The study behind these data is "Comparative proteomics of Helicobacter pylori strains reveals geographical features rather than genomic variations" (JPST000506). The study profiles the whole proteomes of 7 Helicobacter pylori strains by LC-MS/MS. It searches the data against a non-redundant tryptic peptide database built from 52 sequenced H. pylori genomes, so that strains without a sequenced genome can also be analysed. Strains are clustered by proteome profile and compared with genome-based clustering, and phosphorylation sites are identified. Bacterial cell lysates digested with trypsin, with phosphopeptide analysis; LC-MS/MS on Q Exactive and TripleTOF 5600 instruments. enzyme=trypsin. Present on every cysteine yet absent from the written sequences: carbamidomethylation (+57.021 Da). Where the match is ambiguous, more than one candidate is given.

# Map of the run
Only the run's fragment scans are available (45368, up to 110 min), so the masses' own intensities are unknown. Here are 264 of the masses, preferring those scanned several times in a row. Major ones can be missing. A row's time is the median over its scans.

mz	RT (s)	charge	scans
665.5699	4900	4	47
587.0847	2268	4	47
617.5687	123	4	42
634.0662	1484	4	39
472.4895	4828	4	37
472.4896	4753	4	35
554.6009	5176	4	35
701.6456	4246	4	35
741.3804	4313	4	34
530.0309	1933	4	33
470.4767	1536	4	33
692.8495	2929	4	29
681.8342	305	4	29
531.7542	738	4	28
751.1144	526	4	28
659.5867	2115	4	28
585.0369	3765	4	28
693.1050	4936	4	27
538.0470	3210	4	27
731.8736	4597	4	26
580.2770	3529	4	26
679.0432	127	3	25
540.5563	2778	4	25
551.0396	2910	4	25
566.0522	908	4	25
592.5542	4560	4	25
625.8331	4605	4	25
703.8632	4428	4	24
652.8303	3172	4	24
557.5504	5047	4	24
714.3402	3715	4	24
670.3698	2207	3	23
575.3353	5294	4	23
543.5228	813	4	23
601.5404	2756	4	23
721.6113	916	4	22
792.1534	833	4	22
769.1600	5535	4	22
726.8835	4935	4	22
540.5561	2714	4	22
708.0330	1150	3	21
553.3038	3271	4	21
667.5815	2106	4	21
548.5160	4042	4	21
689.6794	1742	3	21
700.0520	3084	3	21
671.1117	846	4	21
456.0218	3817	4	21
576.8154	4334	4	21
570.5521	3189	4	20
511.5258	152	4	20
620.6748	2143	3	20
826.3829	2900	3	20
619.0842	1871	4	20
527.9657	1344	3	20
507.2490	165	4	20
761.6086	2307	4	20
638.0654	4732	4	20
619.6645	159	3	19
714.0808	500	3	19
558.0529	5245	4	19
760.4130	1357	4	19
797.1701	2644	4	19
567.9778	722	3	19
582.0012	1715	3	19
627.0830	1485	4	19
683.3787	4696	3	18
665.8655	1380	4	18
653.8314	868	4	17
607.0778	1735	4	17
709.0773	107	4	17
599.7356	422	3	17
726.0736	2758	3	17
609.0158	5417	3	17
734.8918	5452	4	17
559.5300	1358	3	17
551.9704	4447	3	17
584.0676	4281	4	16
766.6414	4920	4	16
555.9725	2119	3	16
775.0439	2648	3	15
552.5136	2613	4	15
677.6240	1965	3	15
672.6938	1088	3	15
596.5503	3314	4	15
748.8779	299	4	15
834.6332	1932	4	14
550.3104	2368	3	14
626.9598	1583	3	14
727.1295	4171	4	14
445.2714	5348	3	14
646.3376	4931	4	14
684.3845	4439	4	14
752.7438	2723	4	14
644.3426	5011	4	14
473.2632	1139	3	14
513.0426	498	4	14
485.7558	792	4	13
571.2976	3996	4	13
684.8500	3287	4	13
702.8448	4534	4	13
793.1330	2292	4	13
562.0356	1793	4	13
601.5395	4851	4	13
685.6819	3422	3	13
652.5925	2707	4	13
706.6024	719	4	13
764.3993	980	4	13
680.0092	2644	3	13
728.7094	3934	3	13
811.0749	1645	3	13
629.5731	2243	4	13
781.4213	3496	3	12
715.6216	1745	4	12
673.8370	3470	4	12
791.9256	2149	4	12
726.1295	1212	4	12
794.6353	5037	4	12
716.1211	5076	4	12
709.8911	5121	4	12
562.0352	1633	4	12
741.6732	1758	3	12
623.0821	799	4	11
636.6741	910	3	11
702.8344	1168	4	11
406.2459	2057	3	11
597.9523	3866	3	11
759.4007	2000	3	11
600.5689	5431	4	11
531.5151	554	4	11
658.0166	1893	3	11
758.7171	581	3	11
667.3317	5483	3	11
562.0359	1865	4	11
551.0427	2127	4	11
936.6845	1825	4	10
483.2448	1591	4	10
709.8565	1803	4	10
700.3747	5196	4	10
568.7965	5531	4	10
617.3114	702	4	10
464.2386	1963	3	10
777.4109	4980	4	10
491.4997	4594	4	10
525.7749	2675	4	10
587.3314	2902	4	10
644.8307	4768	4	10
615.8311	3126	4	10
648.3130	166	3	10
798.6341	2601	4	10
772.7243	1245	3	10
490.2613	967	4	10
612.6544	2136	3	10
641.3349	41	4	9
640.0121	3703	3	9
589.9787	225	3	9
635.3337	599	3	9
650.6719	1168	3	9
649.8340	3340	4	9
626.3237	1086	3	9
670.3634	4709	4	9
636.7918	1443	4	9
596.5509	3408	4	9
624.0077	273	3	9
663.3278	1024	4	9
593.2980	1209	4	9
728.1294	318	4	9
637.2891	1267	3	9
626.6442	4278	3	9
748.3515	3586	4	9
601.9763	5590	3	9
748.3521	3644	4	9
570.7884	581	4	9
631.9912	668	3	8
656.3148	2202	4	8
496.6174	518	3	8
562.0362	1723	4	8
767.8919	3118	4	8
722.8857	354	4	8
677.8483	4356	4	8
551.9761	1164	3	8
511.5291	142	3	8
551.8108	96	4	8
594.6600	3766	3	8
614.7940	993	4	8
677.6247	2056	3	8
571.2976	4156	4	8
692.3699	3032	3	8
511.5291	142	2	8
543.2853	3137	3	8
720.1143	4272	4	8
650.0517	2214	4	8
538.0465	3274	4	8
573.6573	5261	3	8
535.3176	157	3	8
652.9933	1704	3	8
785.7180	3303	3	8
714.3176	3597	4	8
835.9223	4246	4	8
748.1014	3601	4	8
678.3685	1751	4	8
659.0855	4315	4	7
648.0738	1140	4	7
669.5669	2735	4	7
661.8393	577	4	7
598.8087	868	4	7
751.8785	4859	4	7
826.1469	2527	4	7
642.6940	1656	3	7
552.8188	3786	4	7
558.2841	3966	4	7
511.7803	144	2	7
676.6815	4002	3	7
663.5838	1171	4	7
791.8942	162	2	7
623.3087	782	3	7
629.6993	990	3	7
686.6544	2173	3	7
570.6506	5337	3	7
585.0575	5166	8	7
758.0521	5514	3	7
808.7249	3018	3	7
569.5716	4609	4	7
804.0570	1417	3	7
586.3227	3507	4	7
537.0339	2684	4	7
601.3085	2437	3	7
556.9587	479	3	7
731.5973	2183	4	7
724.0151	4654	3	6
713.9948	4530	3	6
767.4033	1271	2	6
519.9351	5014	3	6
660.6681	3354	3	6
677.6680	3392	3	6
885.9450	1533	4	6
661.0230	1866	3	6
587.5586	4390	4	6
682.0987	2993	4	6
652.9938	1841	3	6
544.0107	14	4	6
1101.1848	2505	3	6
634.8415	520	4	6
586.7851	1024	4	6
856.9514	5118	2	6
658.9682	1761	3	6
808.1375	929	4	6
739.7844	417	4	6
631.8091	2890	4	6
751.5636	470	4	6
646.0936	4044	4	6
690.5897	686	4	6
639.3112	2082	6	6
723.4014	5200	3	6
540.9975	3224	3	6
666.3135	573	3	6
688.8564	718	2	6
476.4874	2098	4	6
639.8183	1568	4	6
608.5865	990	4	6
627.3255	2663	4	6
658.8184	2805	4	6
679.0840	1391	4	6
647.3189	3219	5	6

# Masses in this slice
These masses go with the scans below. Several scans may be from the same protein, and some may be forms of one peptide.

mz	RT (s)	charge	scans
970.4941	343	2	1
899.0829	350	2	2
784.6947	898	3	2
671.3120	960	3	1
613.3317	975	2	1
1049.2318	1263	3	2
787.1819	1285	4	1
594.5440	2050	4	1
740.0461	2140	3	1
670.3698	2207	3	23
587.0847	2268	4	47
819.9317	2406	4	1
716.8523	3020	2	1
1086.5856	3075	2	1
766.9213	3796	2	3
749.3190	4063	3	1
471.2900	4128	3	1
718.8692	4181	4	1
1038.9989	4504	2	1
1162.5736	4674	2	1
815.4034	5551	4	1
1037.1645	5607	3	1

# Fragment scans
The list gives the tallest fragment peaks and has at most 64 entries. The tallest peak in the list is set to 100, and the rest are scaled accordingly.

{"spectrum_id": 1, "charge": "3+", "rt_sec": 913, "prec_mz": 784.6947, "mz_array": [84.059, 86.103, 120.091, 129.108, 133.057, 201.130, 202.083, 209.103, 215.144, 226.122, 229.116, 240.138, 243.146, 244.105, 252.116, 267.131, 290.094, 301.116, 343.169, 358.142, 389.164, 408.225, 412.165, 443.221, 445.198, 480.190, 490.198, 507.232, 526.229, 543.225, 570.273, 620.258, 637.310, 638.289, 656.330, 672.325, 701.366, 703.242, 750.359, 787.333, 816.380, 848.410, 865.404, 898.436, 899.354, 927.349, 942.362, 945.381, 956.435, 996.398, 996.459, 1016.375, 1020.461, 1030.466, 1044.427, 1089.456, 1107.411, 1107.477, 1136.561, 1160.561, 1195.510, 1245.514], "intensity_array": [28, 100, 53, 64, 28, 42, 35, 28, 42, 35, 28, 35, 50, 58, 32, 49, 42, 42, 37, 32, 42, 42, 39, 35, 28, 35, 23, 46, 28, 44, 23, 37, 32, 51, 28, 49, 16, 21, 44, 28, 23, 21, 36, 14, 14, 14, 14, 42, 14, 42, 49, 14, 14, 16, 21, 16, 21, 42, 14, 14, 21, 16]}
Ions assigned: 408.225 -> y3+, 637.310 -> y5+, 750.359 -> y6+, 865.404 -> y7+, 996.459 -> y8+, 1195.510 -> y10+, 543.225 -> b5+, 656.330 -> b6+, 816.380 -> b7+, 945.381 -> b8+, 1044.427 -> b9+, 243.146 -> y2-H2O+, 620.258 -> y5-NH3+, 848.410 -> y7-NH3+, 490.198 -> y8-NH3++, 1107.477 -> y9-NH3+, 526.229 -> b5-NH3+, 638.289 -> b6-H2O+, 215.144 -> a2+, 301.116 -> internal-DQG
Likeliest peptide: IEDQGLCEVLAQMDINDFNK
Estimated confidence: 99%
Could also be: none
From: Type I restriction enzyme endonuclease subunit (AM496_02180, A0ABD4B6H5)

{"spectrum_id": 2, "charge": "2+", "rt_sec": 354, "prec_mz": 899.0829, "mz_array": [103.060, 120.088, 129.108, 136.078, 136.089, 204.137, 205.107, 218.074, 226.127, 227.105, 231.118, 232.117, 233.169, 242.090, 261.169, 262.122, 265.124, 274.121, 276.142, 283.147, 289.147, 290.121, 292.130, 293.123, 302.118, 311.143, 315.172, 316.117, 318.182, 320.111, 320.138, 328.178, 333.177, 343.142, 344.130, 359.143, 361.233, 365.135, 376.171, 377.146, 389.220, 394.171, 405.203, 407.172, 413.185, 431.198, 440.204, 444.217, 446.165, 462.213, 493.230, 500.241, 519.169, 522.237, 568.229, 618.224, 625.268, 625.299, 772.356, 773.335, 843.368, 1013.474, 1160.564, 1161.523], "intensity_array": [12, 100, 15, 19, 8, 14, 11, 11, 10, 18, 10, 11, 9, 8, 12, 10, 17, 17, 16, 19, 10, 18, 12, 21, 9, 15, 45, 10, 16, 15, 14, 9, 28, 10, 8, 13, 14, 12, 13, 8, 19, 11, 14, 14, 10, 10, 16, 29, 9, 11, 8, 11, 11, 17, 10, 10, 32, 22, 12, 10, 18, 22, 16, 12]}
Ions assigned: no ion series assigned
Likeliest peptide: unknown

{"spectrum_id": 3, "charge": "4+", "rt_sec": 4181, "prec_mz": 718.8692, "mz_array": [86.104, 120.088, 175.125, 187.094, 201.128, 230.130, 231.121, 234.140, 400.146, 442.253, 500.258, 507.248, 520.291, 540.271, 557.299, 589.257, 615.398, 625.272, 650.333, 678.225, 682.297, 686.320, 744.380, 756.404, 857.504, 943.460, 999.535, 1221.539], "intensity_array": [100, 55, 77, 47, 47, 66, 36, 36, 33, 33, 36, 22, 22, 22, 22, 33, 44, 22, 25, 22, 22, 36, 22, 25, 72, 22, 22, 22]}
Ions assigned: no ion series assigned
Likeliest peptide: no reliable match

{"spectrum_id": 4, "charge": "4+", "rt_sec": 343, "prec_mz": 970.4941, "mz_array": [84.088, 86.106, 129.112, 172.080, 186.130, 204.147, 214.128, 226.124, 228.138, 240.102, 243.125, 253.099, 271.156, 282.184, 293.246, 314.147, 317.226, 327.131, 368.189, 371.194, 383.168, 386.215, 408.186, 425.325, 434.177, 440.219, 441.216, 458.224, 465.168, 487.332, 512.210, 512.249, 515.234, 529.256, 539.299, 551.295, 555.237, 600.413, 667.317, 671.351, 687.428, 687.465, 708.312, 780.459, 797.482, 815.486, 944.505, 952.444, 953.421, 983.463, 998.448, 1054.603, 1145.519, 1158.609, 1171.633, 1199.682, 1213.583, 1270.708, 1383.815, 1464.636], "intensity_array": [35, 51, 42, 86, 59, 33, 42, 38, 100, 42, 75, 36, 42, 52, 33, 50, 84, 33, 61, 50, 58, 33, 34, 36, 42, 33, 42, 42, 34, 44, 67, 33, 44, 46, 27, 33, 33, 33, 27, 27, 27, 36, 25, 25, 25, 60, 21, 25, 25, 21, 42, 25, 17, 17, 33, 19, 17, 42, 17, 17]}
Ions assigned: 317.226 -> y3+, 487.332 -> y5+, 600.413 -> y6+, 687.428 -> y7+, 815.486 -> y8+, 944.505 -> y9+, 1171.633 -> y11+, 1270.708 -> y12+, 1383.815 -> y13+, 667.317 -> b12++, 797.482 -> y8-H2O+
Likeliest peptide: TLLSESM(ox)KNNAQPSQQNGQSHQALVNLEQSLGILGK
Estimated confidence: 90%
Could also be: none
From: a variant or close relative of Hop family outer membrane protein HopF (hopF, A0A7K1NYD2)

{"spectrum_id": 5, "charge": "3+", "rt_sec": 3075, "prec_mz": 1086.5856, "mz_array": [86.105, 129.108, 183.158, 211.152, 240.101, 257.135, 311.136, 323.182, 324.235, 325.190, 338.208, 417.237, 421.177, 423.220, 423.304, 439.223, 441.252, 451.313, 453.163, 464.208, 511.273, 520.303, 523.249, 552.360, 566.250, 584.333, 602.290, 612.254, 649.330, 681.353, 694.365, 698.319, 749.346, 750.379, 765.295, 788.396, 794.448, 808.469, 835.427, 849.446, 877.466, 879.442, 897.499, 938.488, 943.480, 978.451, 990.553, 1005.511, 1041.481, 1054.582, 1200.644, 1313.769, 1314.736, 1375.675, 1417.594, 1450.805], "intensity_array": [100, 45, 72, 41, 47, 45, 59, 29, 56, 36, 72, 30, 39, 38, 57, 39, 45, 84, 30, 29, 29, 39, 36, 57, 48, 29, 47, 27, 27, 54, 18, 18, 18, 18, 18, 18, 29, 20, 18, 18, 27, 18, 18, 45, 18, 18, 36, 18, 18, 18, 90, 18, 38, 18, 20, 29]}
Ions assigned: 520.303 -> y5+, 649.330 -> y6+, 325.190 -> y6++, 877.466 -> y8+, 439.223 -> y8++, 990.553 -> y9+, 1200.644 -> y11+, 1313.769 -> y12+, 1450.805 -> y13+, 1054.582 -> y19++, 338.208 -> b3+
Likeliest peptide: (pyro)-QILIQEALGSNNPIVYAHLPIILDETSGKK
Estimated confidence: 90%
Could also be: none
From: a variant or close relative of GlutamylGlutaminyl-tRNA synthetase (gltX2, O25360)

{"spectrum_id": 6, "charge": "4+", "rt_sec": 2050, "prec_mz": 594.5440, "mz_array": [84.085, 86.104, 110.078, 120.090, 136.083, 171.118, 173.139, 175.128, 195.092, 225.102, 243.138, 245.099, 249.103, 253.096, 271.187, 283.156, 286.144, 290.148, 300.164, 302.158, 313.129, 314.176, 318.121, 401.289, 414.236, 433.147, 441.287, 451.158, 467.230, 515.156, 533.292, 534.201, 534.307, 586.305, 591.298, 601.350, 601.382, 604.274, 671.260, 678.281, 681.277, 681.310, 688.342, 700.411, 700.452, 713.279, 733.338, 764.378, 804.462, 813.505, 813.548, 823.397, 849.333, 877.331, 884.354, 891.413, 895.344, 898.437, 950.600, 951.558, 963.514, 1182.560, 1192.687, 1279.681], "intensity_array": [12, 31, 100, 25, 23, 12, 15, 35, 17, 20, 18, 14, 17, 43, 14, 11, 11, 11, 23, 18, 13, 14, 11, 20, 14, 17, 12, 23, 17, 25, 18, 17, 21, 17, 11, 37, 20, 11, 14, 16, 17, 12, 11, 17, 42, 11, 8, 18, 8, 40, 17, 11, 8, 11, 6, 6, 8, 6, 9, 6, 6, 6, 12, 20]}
Ions assigned: 401.289 -> y3+, 601.382 -> y5+, 700.452 -> y6+, 813.505 -> y7+, 950.600 -> y8+, 1192.687 -> y10+, 253.096 -> b2+, 515.156 -> b4+, 713.279 -> b12++, 271.187 -> y2-NH3+, 700.411 -> y12-NH3++, 451.158 -> b4-CH4SO+, 225.102 -> a2+, 314.176 -> internal-AEI, 467.230 -> internal-HSLE
Likeliest peptide: DHM(ox)DM(ox)PSLHSLEHLVAEIIR
Estimated confidence: 90%
Could also be: none
From: S-ribosylhomocysteine lyase (luxS, O24931)

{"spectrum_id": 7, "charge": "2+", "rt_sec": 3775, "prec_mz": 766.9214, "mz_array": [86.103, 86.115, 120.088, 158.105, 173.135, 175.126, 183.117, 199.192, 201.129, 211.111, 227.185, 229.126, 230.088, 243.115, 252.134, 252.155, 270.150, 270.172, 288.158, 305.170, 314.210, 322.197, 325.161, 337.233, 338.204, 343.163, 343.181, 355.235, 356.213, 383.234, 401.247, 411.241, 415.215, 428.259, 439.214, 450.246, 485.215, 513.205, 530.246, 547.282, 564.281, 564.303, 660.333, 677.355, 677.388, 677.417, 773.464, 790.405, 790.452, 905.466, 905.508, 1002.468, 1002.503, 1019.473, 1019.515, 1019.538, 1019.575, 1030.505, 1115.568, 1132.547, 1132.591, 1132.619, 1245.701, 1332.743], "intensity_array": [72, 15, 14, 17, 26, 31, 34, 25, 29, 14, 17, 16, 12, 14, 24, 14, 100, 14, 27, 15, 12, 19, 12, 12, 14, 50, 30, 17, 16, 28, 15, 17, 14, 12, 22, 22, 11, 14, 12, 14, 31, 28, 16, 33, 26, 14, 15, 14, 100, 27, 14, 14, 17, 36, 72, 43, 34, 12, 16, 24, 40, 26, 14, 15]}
Ions assigned: 175.126 -> y1+, 322.197 -> y2+, 450.246 -> y3+, 564.281 -> y4+, 677.388 -> y5+, 790.452 -> y6+, 905.466 -> y7+, 1019.538 -> y8+, 1132.619 -> y9+, 1245.701 -> y10+, 1332.743 -> y11+, 201.129 -> b2+, 288.158 -> b3+, 401.247 -> b4+, 305.170 -> y2-NH3+, 547.282 -> y4-NH3+, 660.333 -> y5-NH3+, 773.464 -> y6-NH3+, 1002.503 -> y8-NH3+, 1115.568 -> y9-NH3+, 183.117 -> b2-H2O+, 270.150 -> b3-H2O+, 383.234 -> b4-H2O+, 173.135 -> a2+, 243.115 -> internal-NQ, 314.210 -> internal-SLL, 343.163 -> internal-LND, 428.259 -> internal-SLLN
Likeliest peptide: LSSLLNDLINQFR
Estimated confidence: 99%
Could also be: none
From: Type I restriction enzyme endonuclease subunit (AM496_02180, A0ABD4B6H5)

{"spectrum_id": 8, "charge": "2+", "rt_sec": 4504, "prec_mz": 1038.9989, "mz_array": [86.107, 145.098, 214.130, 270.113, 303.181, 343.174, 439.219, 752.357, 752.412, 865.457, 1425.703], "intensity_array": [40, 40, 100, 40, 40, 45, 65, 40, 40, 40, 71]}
Ions assigned: 303.181 -> y2+, 752.357 -> y6+, 865.457 -> y7+, 1425.703 -> y12+, 343.174 -> b4-H2O+
Likeliest peptide: AAAFYQALDNFISQYAQR
Estimated confidence: 60%
Could also be: none
From: Iron-regulated outer membrane protein FrpB (frpB_2, A0A7G1HNH9), if the peptide is right

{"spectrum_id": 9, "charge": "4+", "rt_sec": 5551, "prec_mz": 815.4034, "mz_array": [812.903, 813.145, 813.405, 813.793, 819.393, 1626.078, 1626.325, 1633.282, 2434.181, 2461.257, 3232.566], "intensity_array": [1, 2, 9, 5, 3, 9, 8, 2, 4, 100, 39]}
Ions assigned: 813.405 -> y7+, 2461.257 -> y21+
Likeliest peptide: MIPTQLNEIAEFLRTNPYNLSQPLQDGR
Estimated confidence: 25%
Could also be: none
From: Restriction endonuclease (BB451_07025, A0AB73QL83), if the peptide is right

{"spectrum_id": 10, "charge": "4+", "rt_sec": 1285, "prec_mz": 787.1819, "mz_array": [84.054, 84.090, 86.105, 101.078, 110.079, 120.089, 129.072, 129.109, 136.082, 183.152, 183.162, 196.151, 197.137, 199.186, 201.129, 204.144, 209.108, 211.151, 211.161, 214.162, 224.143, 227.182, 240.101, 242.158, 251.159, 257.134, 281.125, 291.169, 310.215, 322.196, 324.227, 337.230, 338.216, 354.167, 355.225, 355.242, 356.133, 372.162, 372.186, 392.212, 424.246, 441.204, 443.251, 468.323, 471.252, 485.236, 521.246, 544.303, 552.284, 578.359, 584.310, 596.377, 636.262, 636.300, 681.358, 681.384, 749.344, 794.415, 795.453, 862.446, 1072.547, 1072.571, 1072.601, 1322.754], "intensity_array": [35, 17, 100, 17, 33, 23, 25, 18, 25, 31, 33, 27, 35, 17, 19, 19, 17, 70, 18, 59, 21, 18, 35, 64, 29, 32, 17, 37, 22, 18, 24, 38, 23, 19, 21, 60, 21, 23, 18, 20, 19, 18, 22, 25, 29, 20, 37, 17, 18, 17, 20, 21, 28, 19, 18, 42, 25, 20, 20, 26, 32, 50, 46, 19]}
Ions assigned: 204.144 -> y2+, 291.169 -> y3+, 392.212 -> y4+, 521.246 -> y5+, 636.300 -> y6+, 749.344 -> y7+, 862.446 -> y8+, 1072.601 -> y10+, 1322.754 -> y12+, 242.158 -> b2+, 355.242 -> b3+, 468.323 -> b4+, 596.377 -> b5+, 795.453 -> b7+, 224.143 -> b2-H2O+, 337.230 -> b3-H2O+, 338.216 -> b3-NH3+, 578.359 -> b5-H2O+, 214.162 -> a2+, 310.215 -> internal-PIV, 322.196 -> internal-AHL, 324.227 -> internal-LPI, 372.186 -> internal-LGSN, 471.252 -> internal-ILDE, 681.384 -> internal-PIVYAH
Likeliest peptide: QILIQQALGSNNPIVYAHLPIILDETSGK
Estimated confidence: 90%
Could also be: none
From: a variant or close relative of GlutamylGlutaminyl-tRNA synthetase (gltX2, O25360)

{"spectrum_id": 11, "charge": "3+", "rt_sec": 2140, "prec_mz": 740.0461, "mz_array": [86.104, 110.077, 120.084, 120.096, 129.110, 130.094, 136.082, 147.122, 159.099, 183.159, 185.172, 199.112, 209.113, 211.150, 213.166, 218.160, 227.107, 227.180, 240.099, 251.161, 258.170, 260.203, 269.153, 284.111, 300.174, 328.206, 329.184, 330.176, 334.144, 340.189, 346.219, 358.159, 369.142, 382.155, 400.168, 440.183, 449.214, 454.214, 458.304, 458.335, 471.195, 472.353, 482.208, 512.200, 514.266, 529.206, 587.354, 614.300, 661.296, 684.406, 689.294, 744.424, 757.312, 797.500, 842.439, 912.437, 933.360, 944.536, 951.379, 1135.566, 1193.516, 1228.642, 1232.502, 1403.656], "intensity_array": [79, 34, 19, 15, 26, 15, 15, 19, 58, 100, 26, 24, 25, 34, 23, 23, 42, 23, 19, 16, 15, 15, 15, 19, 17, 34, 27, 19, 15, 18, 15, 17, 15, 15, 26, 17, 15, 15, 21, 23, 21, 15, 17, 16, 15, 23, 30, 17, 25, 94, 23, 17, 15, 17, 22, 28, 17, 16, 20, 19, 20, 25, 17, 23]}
Ions assigned: 346.219 -> y3+, 744.424 -> y6+, 1135.566 -> y9+, 912.437 -> y15++, 329.184 -> y3-NH3+
Likeliest peptide: IAPLFGFEAHFDEIWVQAK
Estimated confidence: 60%
Could also be: none
From: Carbon-nitrogen hydrolase family protein (EC547_05010, A0AB37UZ00), if the peptide is right

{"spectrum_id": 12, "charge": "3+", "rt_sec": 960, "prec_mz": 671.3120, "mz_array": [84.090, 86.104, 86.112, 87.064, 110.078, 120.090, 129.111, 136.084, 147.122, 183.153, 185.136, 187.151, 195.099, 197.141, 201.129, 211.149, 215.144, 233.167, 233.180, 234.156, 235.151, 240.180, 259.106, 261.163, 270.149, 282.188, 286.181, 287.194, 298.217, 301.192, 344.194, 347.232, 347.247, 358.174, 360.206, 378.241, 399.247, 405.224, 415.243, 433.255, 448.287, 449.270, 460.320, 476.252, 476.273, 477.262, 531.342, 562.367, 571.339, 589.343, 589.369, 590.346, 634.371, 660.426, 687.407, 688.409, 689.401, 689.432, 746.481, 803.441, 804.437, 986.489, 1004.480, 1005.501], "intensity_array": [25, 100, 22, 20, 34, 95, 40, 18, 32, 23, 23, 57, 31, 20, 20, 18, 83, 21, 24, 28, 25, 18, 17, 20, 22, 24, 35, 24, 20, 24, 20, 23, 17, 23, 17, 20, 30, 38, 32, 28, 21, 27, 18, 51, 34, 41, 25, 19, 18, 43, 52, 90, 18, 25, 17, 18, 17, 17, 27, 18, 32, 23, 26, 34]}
Ions assigned: no ion series assigned
Likeliest peptide: unassigned
Several fragments fit a peptide of similar m/z: HGPIALVDSNLFTIALLSK (3+, m/z 670.38): 347.232 -> y3+, 405.224 -> b4+, 460.320 -> y4+, 531.342 -> y5+, 589.343 -> b6+, 688.409 -> b7+, 803.441 -> b8+

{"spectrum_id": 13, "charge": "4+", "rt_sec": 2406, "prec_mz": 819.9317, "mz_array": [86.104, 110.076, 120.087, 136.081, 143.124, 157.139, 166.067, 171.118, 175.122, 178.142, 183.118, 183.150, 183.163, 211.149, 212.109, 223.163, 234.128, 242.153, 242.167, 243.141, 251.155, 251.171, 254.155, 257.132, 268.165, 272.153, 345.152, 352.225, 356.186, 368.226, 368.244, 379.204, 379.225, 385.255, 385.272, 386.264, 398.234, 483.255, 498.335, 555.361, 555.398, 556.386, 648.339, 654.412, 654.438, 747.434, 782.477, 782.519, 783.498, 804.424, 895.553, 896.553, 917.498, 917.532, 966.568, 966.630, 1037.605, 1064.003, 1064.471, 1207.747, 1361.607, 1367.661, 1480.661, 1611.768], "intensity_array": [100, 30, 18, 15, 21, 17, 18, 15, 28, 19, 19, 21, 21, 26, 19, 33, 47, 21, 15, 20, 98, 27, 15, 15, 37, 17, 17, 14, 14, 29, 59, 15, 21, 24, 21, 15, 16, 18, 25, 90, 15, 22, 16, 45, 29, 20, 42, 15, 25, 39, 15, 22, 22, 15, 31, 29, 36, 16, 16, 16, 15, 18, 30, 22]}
Ions assigned: 175.122 -> y1+, 385.255 -> y3+, 498.335 -> y4+, 555.361 -> y5+, 654.438 -> y6+, 782.477 -> y7+, 895.553 -> y8+, 966.630 -> y9+, 1207.747 -> y12+, 251.155 -> b2+, 379.204 -> b3+, 1367.661 -> b11+, 1611.768 -> b13+, 368.226 -> y3-NH3+, 1480.661 -> b12-H2O+, 223.163 -> a2+, 242.153 -> internal-GLA, 268.165 -> internal-GLP, 398.234 -> internal-IQVG, 896.553 -> y8+ isotope
Likeliest peptide: LHQQLDDMRETMIASEGIGLAAIQVGLPLR via the M+1 peak
Estimated confidence: 80%
Could also be: LHQQ(deam)LDDMRETMIASEGIGLAAIQVGLPLR, probability 5%
From: a variant or close relative of Peptide deformylase (def, Q9ZL51)

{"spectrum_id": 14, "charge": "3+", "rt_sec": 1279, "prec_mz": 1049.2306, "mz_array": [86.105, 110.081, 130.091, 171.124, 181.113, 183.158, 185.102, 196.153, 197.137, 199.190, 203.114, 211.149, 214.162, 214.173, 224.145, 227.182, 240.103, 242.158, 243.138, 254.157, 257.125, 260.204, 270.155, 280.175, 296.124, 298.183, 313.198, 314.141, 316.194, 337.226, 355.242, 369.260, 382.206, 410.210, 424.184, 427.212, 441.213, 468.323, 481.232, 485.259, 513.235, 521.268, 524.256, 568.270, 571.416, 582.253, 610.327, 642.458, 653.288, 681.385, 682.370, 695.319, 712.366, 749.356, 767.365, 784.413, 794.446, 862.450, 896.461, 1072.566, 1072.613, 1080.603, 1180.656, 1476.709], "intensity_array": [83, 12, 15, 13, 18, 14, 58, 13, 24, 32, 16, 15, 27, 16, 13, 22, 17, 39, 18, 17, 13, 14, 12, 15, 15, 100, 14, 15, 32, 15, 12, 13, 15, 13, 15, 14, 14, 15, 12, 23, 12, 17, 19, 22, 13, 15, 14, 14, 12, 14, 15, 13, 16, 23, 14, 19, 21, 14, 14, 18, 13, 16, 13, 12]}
Same neutral mass as scan 10, at another charge and at about the same time. Recurring here: scan 10's b2+, b3+, b4+, y7+ and y8+.
Ions assigned: 521.268 -> y5+, 749.356 -> y7+, 862.450 -> y8+, 1072.566 -> y10+, 242.158 -> b2+, 355.242 -> b3+, 468.323 -> b4+, 130.091 -> y1-NH3+, 224.145 -> b2-H2O+, 337.226 -> b3-H2O+, 214.162 -> a2+
Likeliest peptide: QILIQQALGSNNPIVYAHLPIILDETSGK
Estimated confidence: 90%
Could also be: none
From: a variant or close relative of GlutamylGlutaminyl-tRNA synthetase (gltX2, O25360)

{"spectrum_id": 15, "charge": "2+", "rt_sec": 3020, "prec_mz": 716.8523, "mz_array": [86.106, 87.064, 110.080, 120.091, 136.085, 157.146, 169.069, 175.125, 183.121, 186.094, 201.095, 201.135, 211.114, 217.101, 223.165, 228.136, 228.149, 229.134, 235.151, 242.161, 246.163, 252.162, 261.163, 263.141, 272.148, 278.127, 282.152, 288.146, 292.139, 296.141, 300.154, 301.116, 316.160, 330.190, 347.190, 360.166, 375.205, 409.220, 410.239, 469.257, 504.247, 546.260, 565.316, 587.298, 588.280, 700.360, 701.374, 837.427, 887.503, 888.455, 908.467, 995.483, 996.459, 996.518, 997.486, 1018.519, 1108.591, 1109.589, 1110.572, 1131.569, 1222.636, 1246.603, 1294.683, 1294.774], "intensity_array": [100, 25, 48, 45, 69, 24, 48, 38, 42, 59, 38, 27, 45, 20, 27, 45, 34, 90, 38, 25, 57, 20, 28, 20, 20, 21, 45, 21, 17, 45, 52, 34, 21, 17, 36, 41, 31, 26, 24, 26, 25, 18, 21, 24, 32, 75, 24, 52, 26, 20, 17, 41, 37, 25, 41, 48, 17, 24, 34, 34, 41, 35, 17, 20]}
Ions assigned: 175.125 -> y1+, 469.257 -> y3+, 887.503 -> y7+, 1018.519 -> y8+, 1131.569 -> y9+, 1246.603 -> y10+, 186.094 -> b2+, 301.116 -> b3+, 1110.572 -> b10+
Likeliest peptide: NADIMLFSAFFR via the M+1 peak
Estimated confidence: 90%
Could also be: none
From: FAD-binding oxidoreductase (HG562_04740, A0AAE7PF12)

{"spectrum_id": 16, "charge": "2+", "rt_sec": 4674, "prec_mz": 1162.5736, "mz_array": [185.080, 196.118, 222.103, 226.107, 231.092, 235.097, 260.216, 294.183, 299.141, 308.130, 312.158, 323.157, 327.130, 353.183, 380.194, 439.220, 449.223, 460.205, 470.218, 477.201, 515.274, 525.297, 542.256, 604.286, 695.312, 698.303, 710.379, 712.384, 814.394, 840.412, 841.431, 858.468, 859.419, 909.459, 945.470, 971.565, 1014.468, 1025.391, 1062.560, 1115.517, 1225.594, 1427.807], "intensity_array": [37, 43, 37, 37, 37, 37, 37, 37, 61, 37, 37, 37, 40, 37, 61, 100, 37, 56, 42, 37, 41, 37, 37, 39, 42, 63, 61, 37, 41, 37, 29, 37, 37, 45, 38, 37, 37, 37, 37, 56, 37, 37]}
Ions assigned: no ion series assigned
Likeliest peptide: no confident match

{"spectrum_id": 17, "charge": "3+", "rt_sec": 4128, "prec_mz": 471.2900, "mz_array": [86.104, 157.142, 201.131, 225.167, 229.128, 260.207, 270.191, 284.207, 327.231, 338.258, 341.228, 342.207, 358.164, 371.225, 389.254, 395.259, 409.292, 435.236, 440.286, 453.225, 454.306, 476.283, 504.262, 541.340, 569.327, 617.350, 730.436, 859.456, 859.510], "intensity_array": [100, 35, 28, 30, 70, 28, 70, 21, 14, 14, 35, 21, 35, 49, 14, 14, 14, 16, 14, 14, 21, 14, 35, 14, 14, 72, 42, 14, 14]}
Ions assigned: 260.207 -> y2+, 389.254 -> y3+, 504.262 -> y4+, 617.350 -> y5+, 730.436 -> y6+, 859.456 -> y7+, 284.207 -> b3+, 341.228 -> b4+, 454.306 -> b5+, 371.225 -> y3-H2O+, 342.207 -> internal-LVE, 358.164 -> internal-LDE
Likeliest peptide: AIVGLVEILDELK
Estimated confidence: 99%
Could also be: none
From: a variant or close relative of Adenosylmethionine-8-amino-7-oxononanoate aminotransferase (bioA, Q9ZKM5)

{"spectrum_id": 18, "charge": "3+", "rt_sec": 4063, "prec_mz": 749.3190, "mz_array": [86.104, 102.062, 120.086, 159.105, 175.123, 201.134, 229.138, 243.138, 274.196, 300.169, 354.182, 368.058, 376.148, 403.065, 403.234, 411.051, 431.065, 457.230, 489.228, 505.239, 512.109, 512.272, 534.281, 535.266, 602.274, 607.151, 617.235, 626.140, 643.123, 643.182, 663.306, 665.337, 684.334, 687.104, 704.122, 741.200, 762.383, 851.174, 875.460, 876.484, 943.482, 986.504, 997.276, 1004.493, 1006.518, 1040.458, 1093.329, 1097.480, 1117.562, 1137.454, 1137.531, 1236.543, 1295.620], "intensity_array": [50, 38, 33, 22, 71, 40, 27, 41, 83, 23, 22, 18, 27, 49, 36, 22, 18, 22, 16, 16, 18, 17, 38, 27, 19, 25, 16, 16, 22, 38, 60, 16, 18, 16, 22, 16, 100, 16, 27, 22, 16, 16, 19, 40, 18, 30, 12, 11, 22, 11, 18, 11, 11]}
Ions assigned: no ion series assigned
Likeliest peptide: no confident match

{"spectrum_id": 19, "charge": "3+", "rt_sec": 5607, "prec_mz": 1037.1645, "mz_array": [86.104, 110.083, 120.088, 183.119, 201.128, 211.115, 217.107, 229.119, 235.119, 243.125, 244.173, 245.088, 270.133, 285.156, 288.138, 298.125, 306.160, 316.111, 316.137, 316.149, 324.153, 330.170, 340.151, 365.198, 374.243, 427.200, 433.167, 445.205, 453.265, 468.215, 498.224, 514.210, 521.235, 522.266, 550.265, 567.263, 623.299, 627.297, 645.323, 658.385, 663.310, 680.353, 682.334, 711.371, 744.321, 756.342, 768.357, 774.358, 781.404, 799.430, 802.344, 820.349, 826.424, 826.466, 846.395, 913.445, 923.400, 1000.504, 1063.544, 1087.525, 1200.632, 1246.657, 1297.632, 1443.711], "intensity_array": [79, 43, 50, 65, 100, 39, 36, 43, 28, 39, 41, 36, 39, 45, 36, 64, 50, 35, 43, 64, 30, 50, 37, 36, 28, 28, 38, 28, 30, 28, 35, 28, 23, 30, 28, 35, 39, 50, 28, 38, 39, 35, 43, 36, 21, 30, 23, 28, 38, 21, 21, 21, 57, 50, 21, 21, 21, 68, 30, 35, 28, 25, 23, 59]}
Ions assigned: 374.243 -> y3+, 658.385 -> y5+, 365.198 -> y6++, 826.466 -> y7+, 1000.504 -> y9+, 1087.525 -> y10+, 1200.632 -> y11+, 1443.711 -> y13+, 229.119 -> b2+, 820.349 -> b7+, 1297.632 -> y12-NH3+, 211.115 -> b2-H2O+, 445.205 -> b4-H2O+, 802.344 -> b7-H2O+, 201.128 -> a2+, 306.160 -> internal-PAH, 316.111 -> internal-DEA, 316.149 -> internal-SLD, 567.263 -> internal-PAHFN, 680.353 -> internal-PAHFNL
Likeliest peptide: EVFSLDEAIEWFSLENLSSSPAHFNLK
Estimated confidence: 90%
Could also be: none
From: GlutamylGlutaminyl-tRNA synthetase (gltX2, O25360)

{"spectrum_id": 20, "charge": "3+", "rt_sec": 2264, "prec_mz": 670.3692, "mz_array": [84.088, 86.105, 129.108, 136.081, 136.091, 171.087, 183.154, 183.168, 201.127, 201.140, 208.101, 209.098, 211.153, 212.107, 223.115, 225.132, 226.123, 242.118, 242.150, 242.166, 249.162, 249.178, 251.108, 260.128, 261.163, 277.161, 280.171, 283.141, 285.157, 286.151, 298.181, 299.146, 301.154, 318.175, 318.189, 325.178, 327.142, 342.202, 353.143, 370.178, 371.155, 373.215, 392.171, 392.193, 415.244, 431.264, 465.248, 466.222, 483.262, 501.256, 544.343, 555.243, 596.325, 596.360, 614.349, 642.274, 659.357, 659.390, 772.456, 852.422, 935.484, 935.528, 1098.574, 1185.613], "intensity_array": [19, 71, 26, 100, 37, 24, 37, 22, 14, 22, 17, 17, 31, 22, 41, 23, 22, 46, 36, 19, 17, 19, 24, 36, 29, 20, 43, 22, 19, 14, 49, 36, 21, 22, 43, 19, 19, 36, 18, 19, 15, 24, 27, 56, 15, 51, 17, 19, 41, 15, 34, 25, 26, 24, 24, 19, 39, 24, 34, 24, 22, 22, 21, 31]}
Ions assigned: 261.163 -> y2+, 318.175 -> y3+, 431.264 -> y4+, 544.343 -> y5+, 659.357 -> y6+, 772.456 -> y7+, 935.528 -> y8+, 1098.574 -> y9+, 1185.613 -> y10+, 242.150 -> b2+, 501.256 -> b5+, 614.349 -> b6+, 301.154 -> y3-NH3+, 225.132 -> b2-NH3+, 325.178 -> b3-H2O+, 483.262 -> b5-H2O+, 596.325 -> b6-H2O+, 260.128 -> internal-TSA, 285.157 -> internal-LGN, 298.181 -> internal-PLS, 342.202 -> internal-LDI, 555.243 -> internal-YYLD
Likeliest peptide: LQTSAIPLSYYLDILGNK
Estimated confidence: 99%
Could also be: none
From: Hop family outer membrane protein HopF (hopF, A0A7K1NYD2)

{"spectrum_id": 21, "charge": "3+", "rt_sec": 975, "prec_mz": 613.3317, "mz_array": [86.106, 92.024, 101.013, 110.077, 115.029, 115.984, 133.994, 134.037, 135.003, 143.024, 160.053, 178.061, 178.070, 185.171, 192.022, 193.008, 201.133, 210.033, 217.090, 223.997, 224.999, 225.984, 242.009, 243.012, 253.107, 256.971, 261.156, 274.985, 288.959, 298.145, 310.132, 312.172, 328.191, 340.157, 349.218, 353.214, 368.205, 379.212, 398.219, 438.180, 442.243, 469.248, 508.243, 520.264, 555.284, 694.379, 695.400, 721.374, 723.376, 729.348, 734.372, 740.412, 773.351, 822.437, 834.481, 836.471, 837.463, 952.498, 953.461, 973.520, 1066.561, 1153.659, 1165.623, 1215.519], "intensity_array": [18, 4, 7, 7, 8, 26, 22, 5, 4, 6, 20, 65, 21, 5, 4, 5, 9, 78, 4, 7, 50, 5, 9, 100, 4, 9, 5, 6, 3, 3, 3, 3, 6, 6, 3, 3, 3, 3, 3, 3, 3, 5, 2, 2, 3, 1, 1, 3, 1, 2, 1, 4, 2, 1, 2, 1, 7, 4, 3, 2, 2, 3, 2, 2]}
Ions assigned: 261.156 -> y2+, 694.379 -> y6+, 398.219 -> y7++, 1066.561 -> y10+, 1153.659 -> y11+, 555.284 -> b5-NH3+, 837.463 -> b16-H2O++
Likeliest peptide: LKNESLSALSTFAKSNK
Estimated confidence: 75%
Could also be: none
From: N-carbomoyl-D-amino acid amidohydrolase (BIZ48_00955, A0A1Q9JBG5), if the peptide is right

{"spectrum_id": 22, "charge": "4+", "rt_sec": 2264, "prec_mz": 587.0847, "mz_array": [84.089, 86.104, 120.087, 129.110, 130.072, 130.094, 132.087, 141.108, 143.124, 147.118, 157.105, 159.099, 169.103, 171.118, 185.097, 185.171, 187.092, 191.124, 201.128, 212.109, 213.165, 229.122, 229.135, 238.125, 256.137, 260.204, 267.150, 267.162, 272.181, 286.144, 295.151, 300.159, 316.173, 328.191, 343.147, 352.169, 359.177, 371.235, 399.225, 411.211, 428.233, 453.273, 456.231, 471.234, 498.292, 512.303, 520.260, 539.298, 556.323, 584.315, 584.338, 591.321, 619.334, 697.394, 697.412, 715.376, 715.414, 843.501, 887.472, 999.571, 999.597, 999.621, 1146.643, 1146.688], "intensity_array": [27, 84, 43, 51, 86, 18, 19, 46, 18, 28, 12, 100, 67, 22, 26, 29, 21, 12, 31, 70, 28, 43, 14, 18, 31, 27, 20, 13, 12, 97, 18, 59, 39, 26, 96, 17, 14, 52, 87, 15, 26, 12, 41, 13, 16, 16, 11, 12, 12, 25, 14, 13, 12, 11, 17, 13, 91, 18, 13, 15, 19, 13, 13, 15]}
Ions assigned: 147.118 -> y1+, 260.204 -> y2+, 715.414 -> y6+, 843.501 -> y7+, 999.597 -> y9+, 1146.688 -> y10+, 171.118 -> b2+, 286.144 -> b3+, 399.225 -> b4+, 498.292 -> b5+, 143.124 -> a2+, 371.235 -> a4+, 300.159 -> internal-ADL, 316.173 -> internal-PAF, 328.191 -> internal-DLV, 343.147 -> internal-PNM, 352.169 -> internal-FFG, 359.177 -> internal-NMI, 456.231 -> internal-PNMI, 520.260 -> internal-PAFFG, 619.334 -> internal-PAFFGV
Likeliest peptide: VADLVLWSPAFFGVKPNMIIK
Estimated confidence: 99%
Could also be: none
From: Urease subunit beta (ureB, P69996)

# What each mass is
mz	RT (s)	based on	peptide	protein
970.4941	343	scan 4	TLLSESM(ox)KNNAQPSQQNGQSHQALVNLEQSLGILGK	a variant or close relative of hopF
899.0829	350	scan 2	unknown	-
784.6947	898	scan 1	IEDQGLCEVLAQMDINDFNK	Type I restriction enzyme endonuclease subunit (A0ABD4B6H5)
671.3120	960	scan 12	unknown	-
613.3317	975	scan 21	LKNESLSALSTFAKSNK (uncertain)	N-carbomoyl-D-amino acid amidohydrolase (A0A1Q9JBG5), if the peptide is right
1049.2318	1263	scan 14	QILIQQALGSNNPIVYAHLPIILDETSGK	a variant or close relative of gltX2
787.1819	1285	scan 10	QILIQQALGSNNPIVYAHLPIILDETSGK	a variant or close relative of gltX2
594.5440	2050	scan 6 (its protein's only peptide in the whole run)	DHM(ox)DM(ox)PSLHSLEHLVAEIIR	luxS (rests on one peptide)
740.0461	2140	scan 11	IAPLFGFEAHFDEIWVQAK (uncertain)	Carbon-nitrogen hydrolase family protein (A0AB37UZ00), if the peptide is right
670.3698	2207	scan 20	LQTSAIPLSYYLDILGNK	hopF
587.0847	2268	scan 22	VADLVLWSPAFFGVKPNMIIK	ureB
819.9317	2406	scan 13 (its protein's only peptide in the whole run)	LHQQLDDMRETMIASEGIGLAAIQVGLPLR via the M+1 peak (modification uncertain)	a variant or close relative of def (rests on one peptide)
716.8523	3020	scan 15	NADIMLFSAFFR via the M+1 peak	FAD-binding oxidoreductase (A0AAE7PF12)
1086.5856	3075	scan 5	(pyro)-QILIQEALGSNNPIVYAHLPIILDETSGKK	a variant or close relative of gltX2
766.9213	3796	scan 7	LSSLLNDLINQFR	Type I restriction enzyme endonuclease subunit (A0ABD4B6H5)
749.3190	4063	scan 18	unknown	-
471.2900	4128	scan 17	AIVGLVEILDELK	a variant or close relative of bioA
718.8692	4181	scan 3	unknown	-
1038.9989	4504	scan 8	AAAFYQALDNFISQYAQR (uncertain)	Iron-regulated outer membrane protein FrpB (A0A7G1HNH9), if the peptide is right
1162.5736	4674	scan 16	unknown	-
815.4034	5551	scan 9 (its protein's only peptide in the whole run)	MIPTQLNEIAEFLRTNPYNLSQPLQDGR (only a guess)	Restriction endonuclease (A0AB73QL83), if the peptide is right (rests on one peptide)
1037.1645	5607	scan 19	EVFSLDEAIEWFSLENLSSSPAHFNLK	gltX2

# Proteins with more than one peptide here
- Scans 1 and 7: 2 peptides of Type I restriction enzyme endonuclease subunit (AM496_02180, A0ABD4B6H5). These scans cover residues 819-838 and 876-888 of its 992 residues.
- Scans 4 and 20: 2 peptides of Hop family outer membrane protein HopF (hopF, A0A7K1NYD2) or of its close relatives.
- Scans 5, 10, 14 and 19: 3 peptides of GlutamylGlutaminyl-tRNA synthetase (gltX2, O25360) or of its close relatives.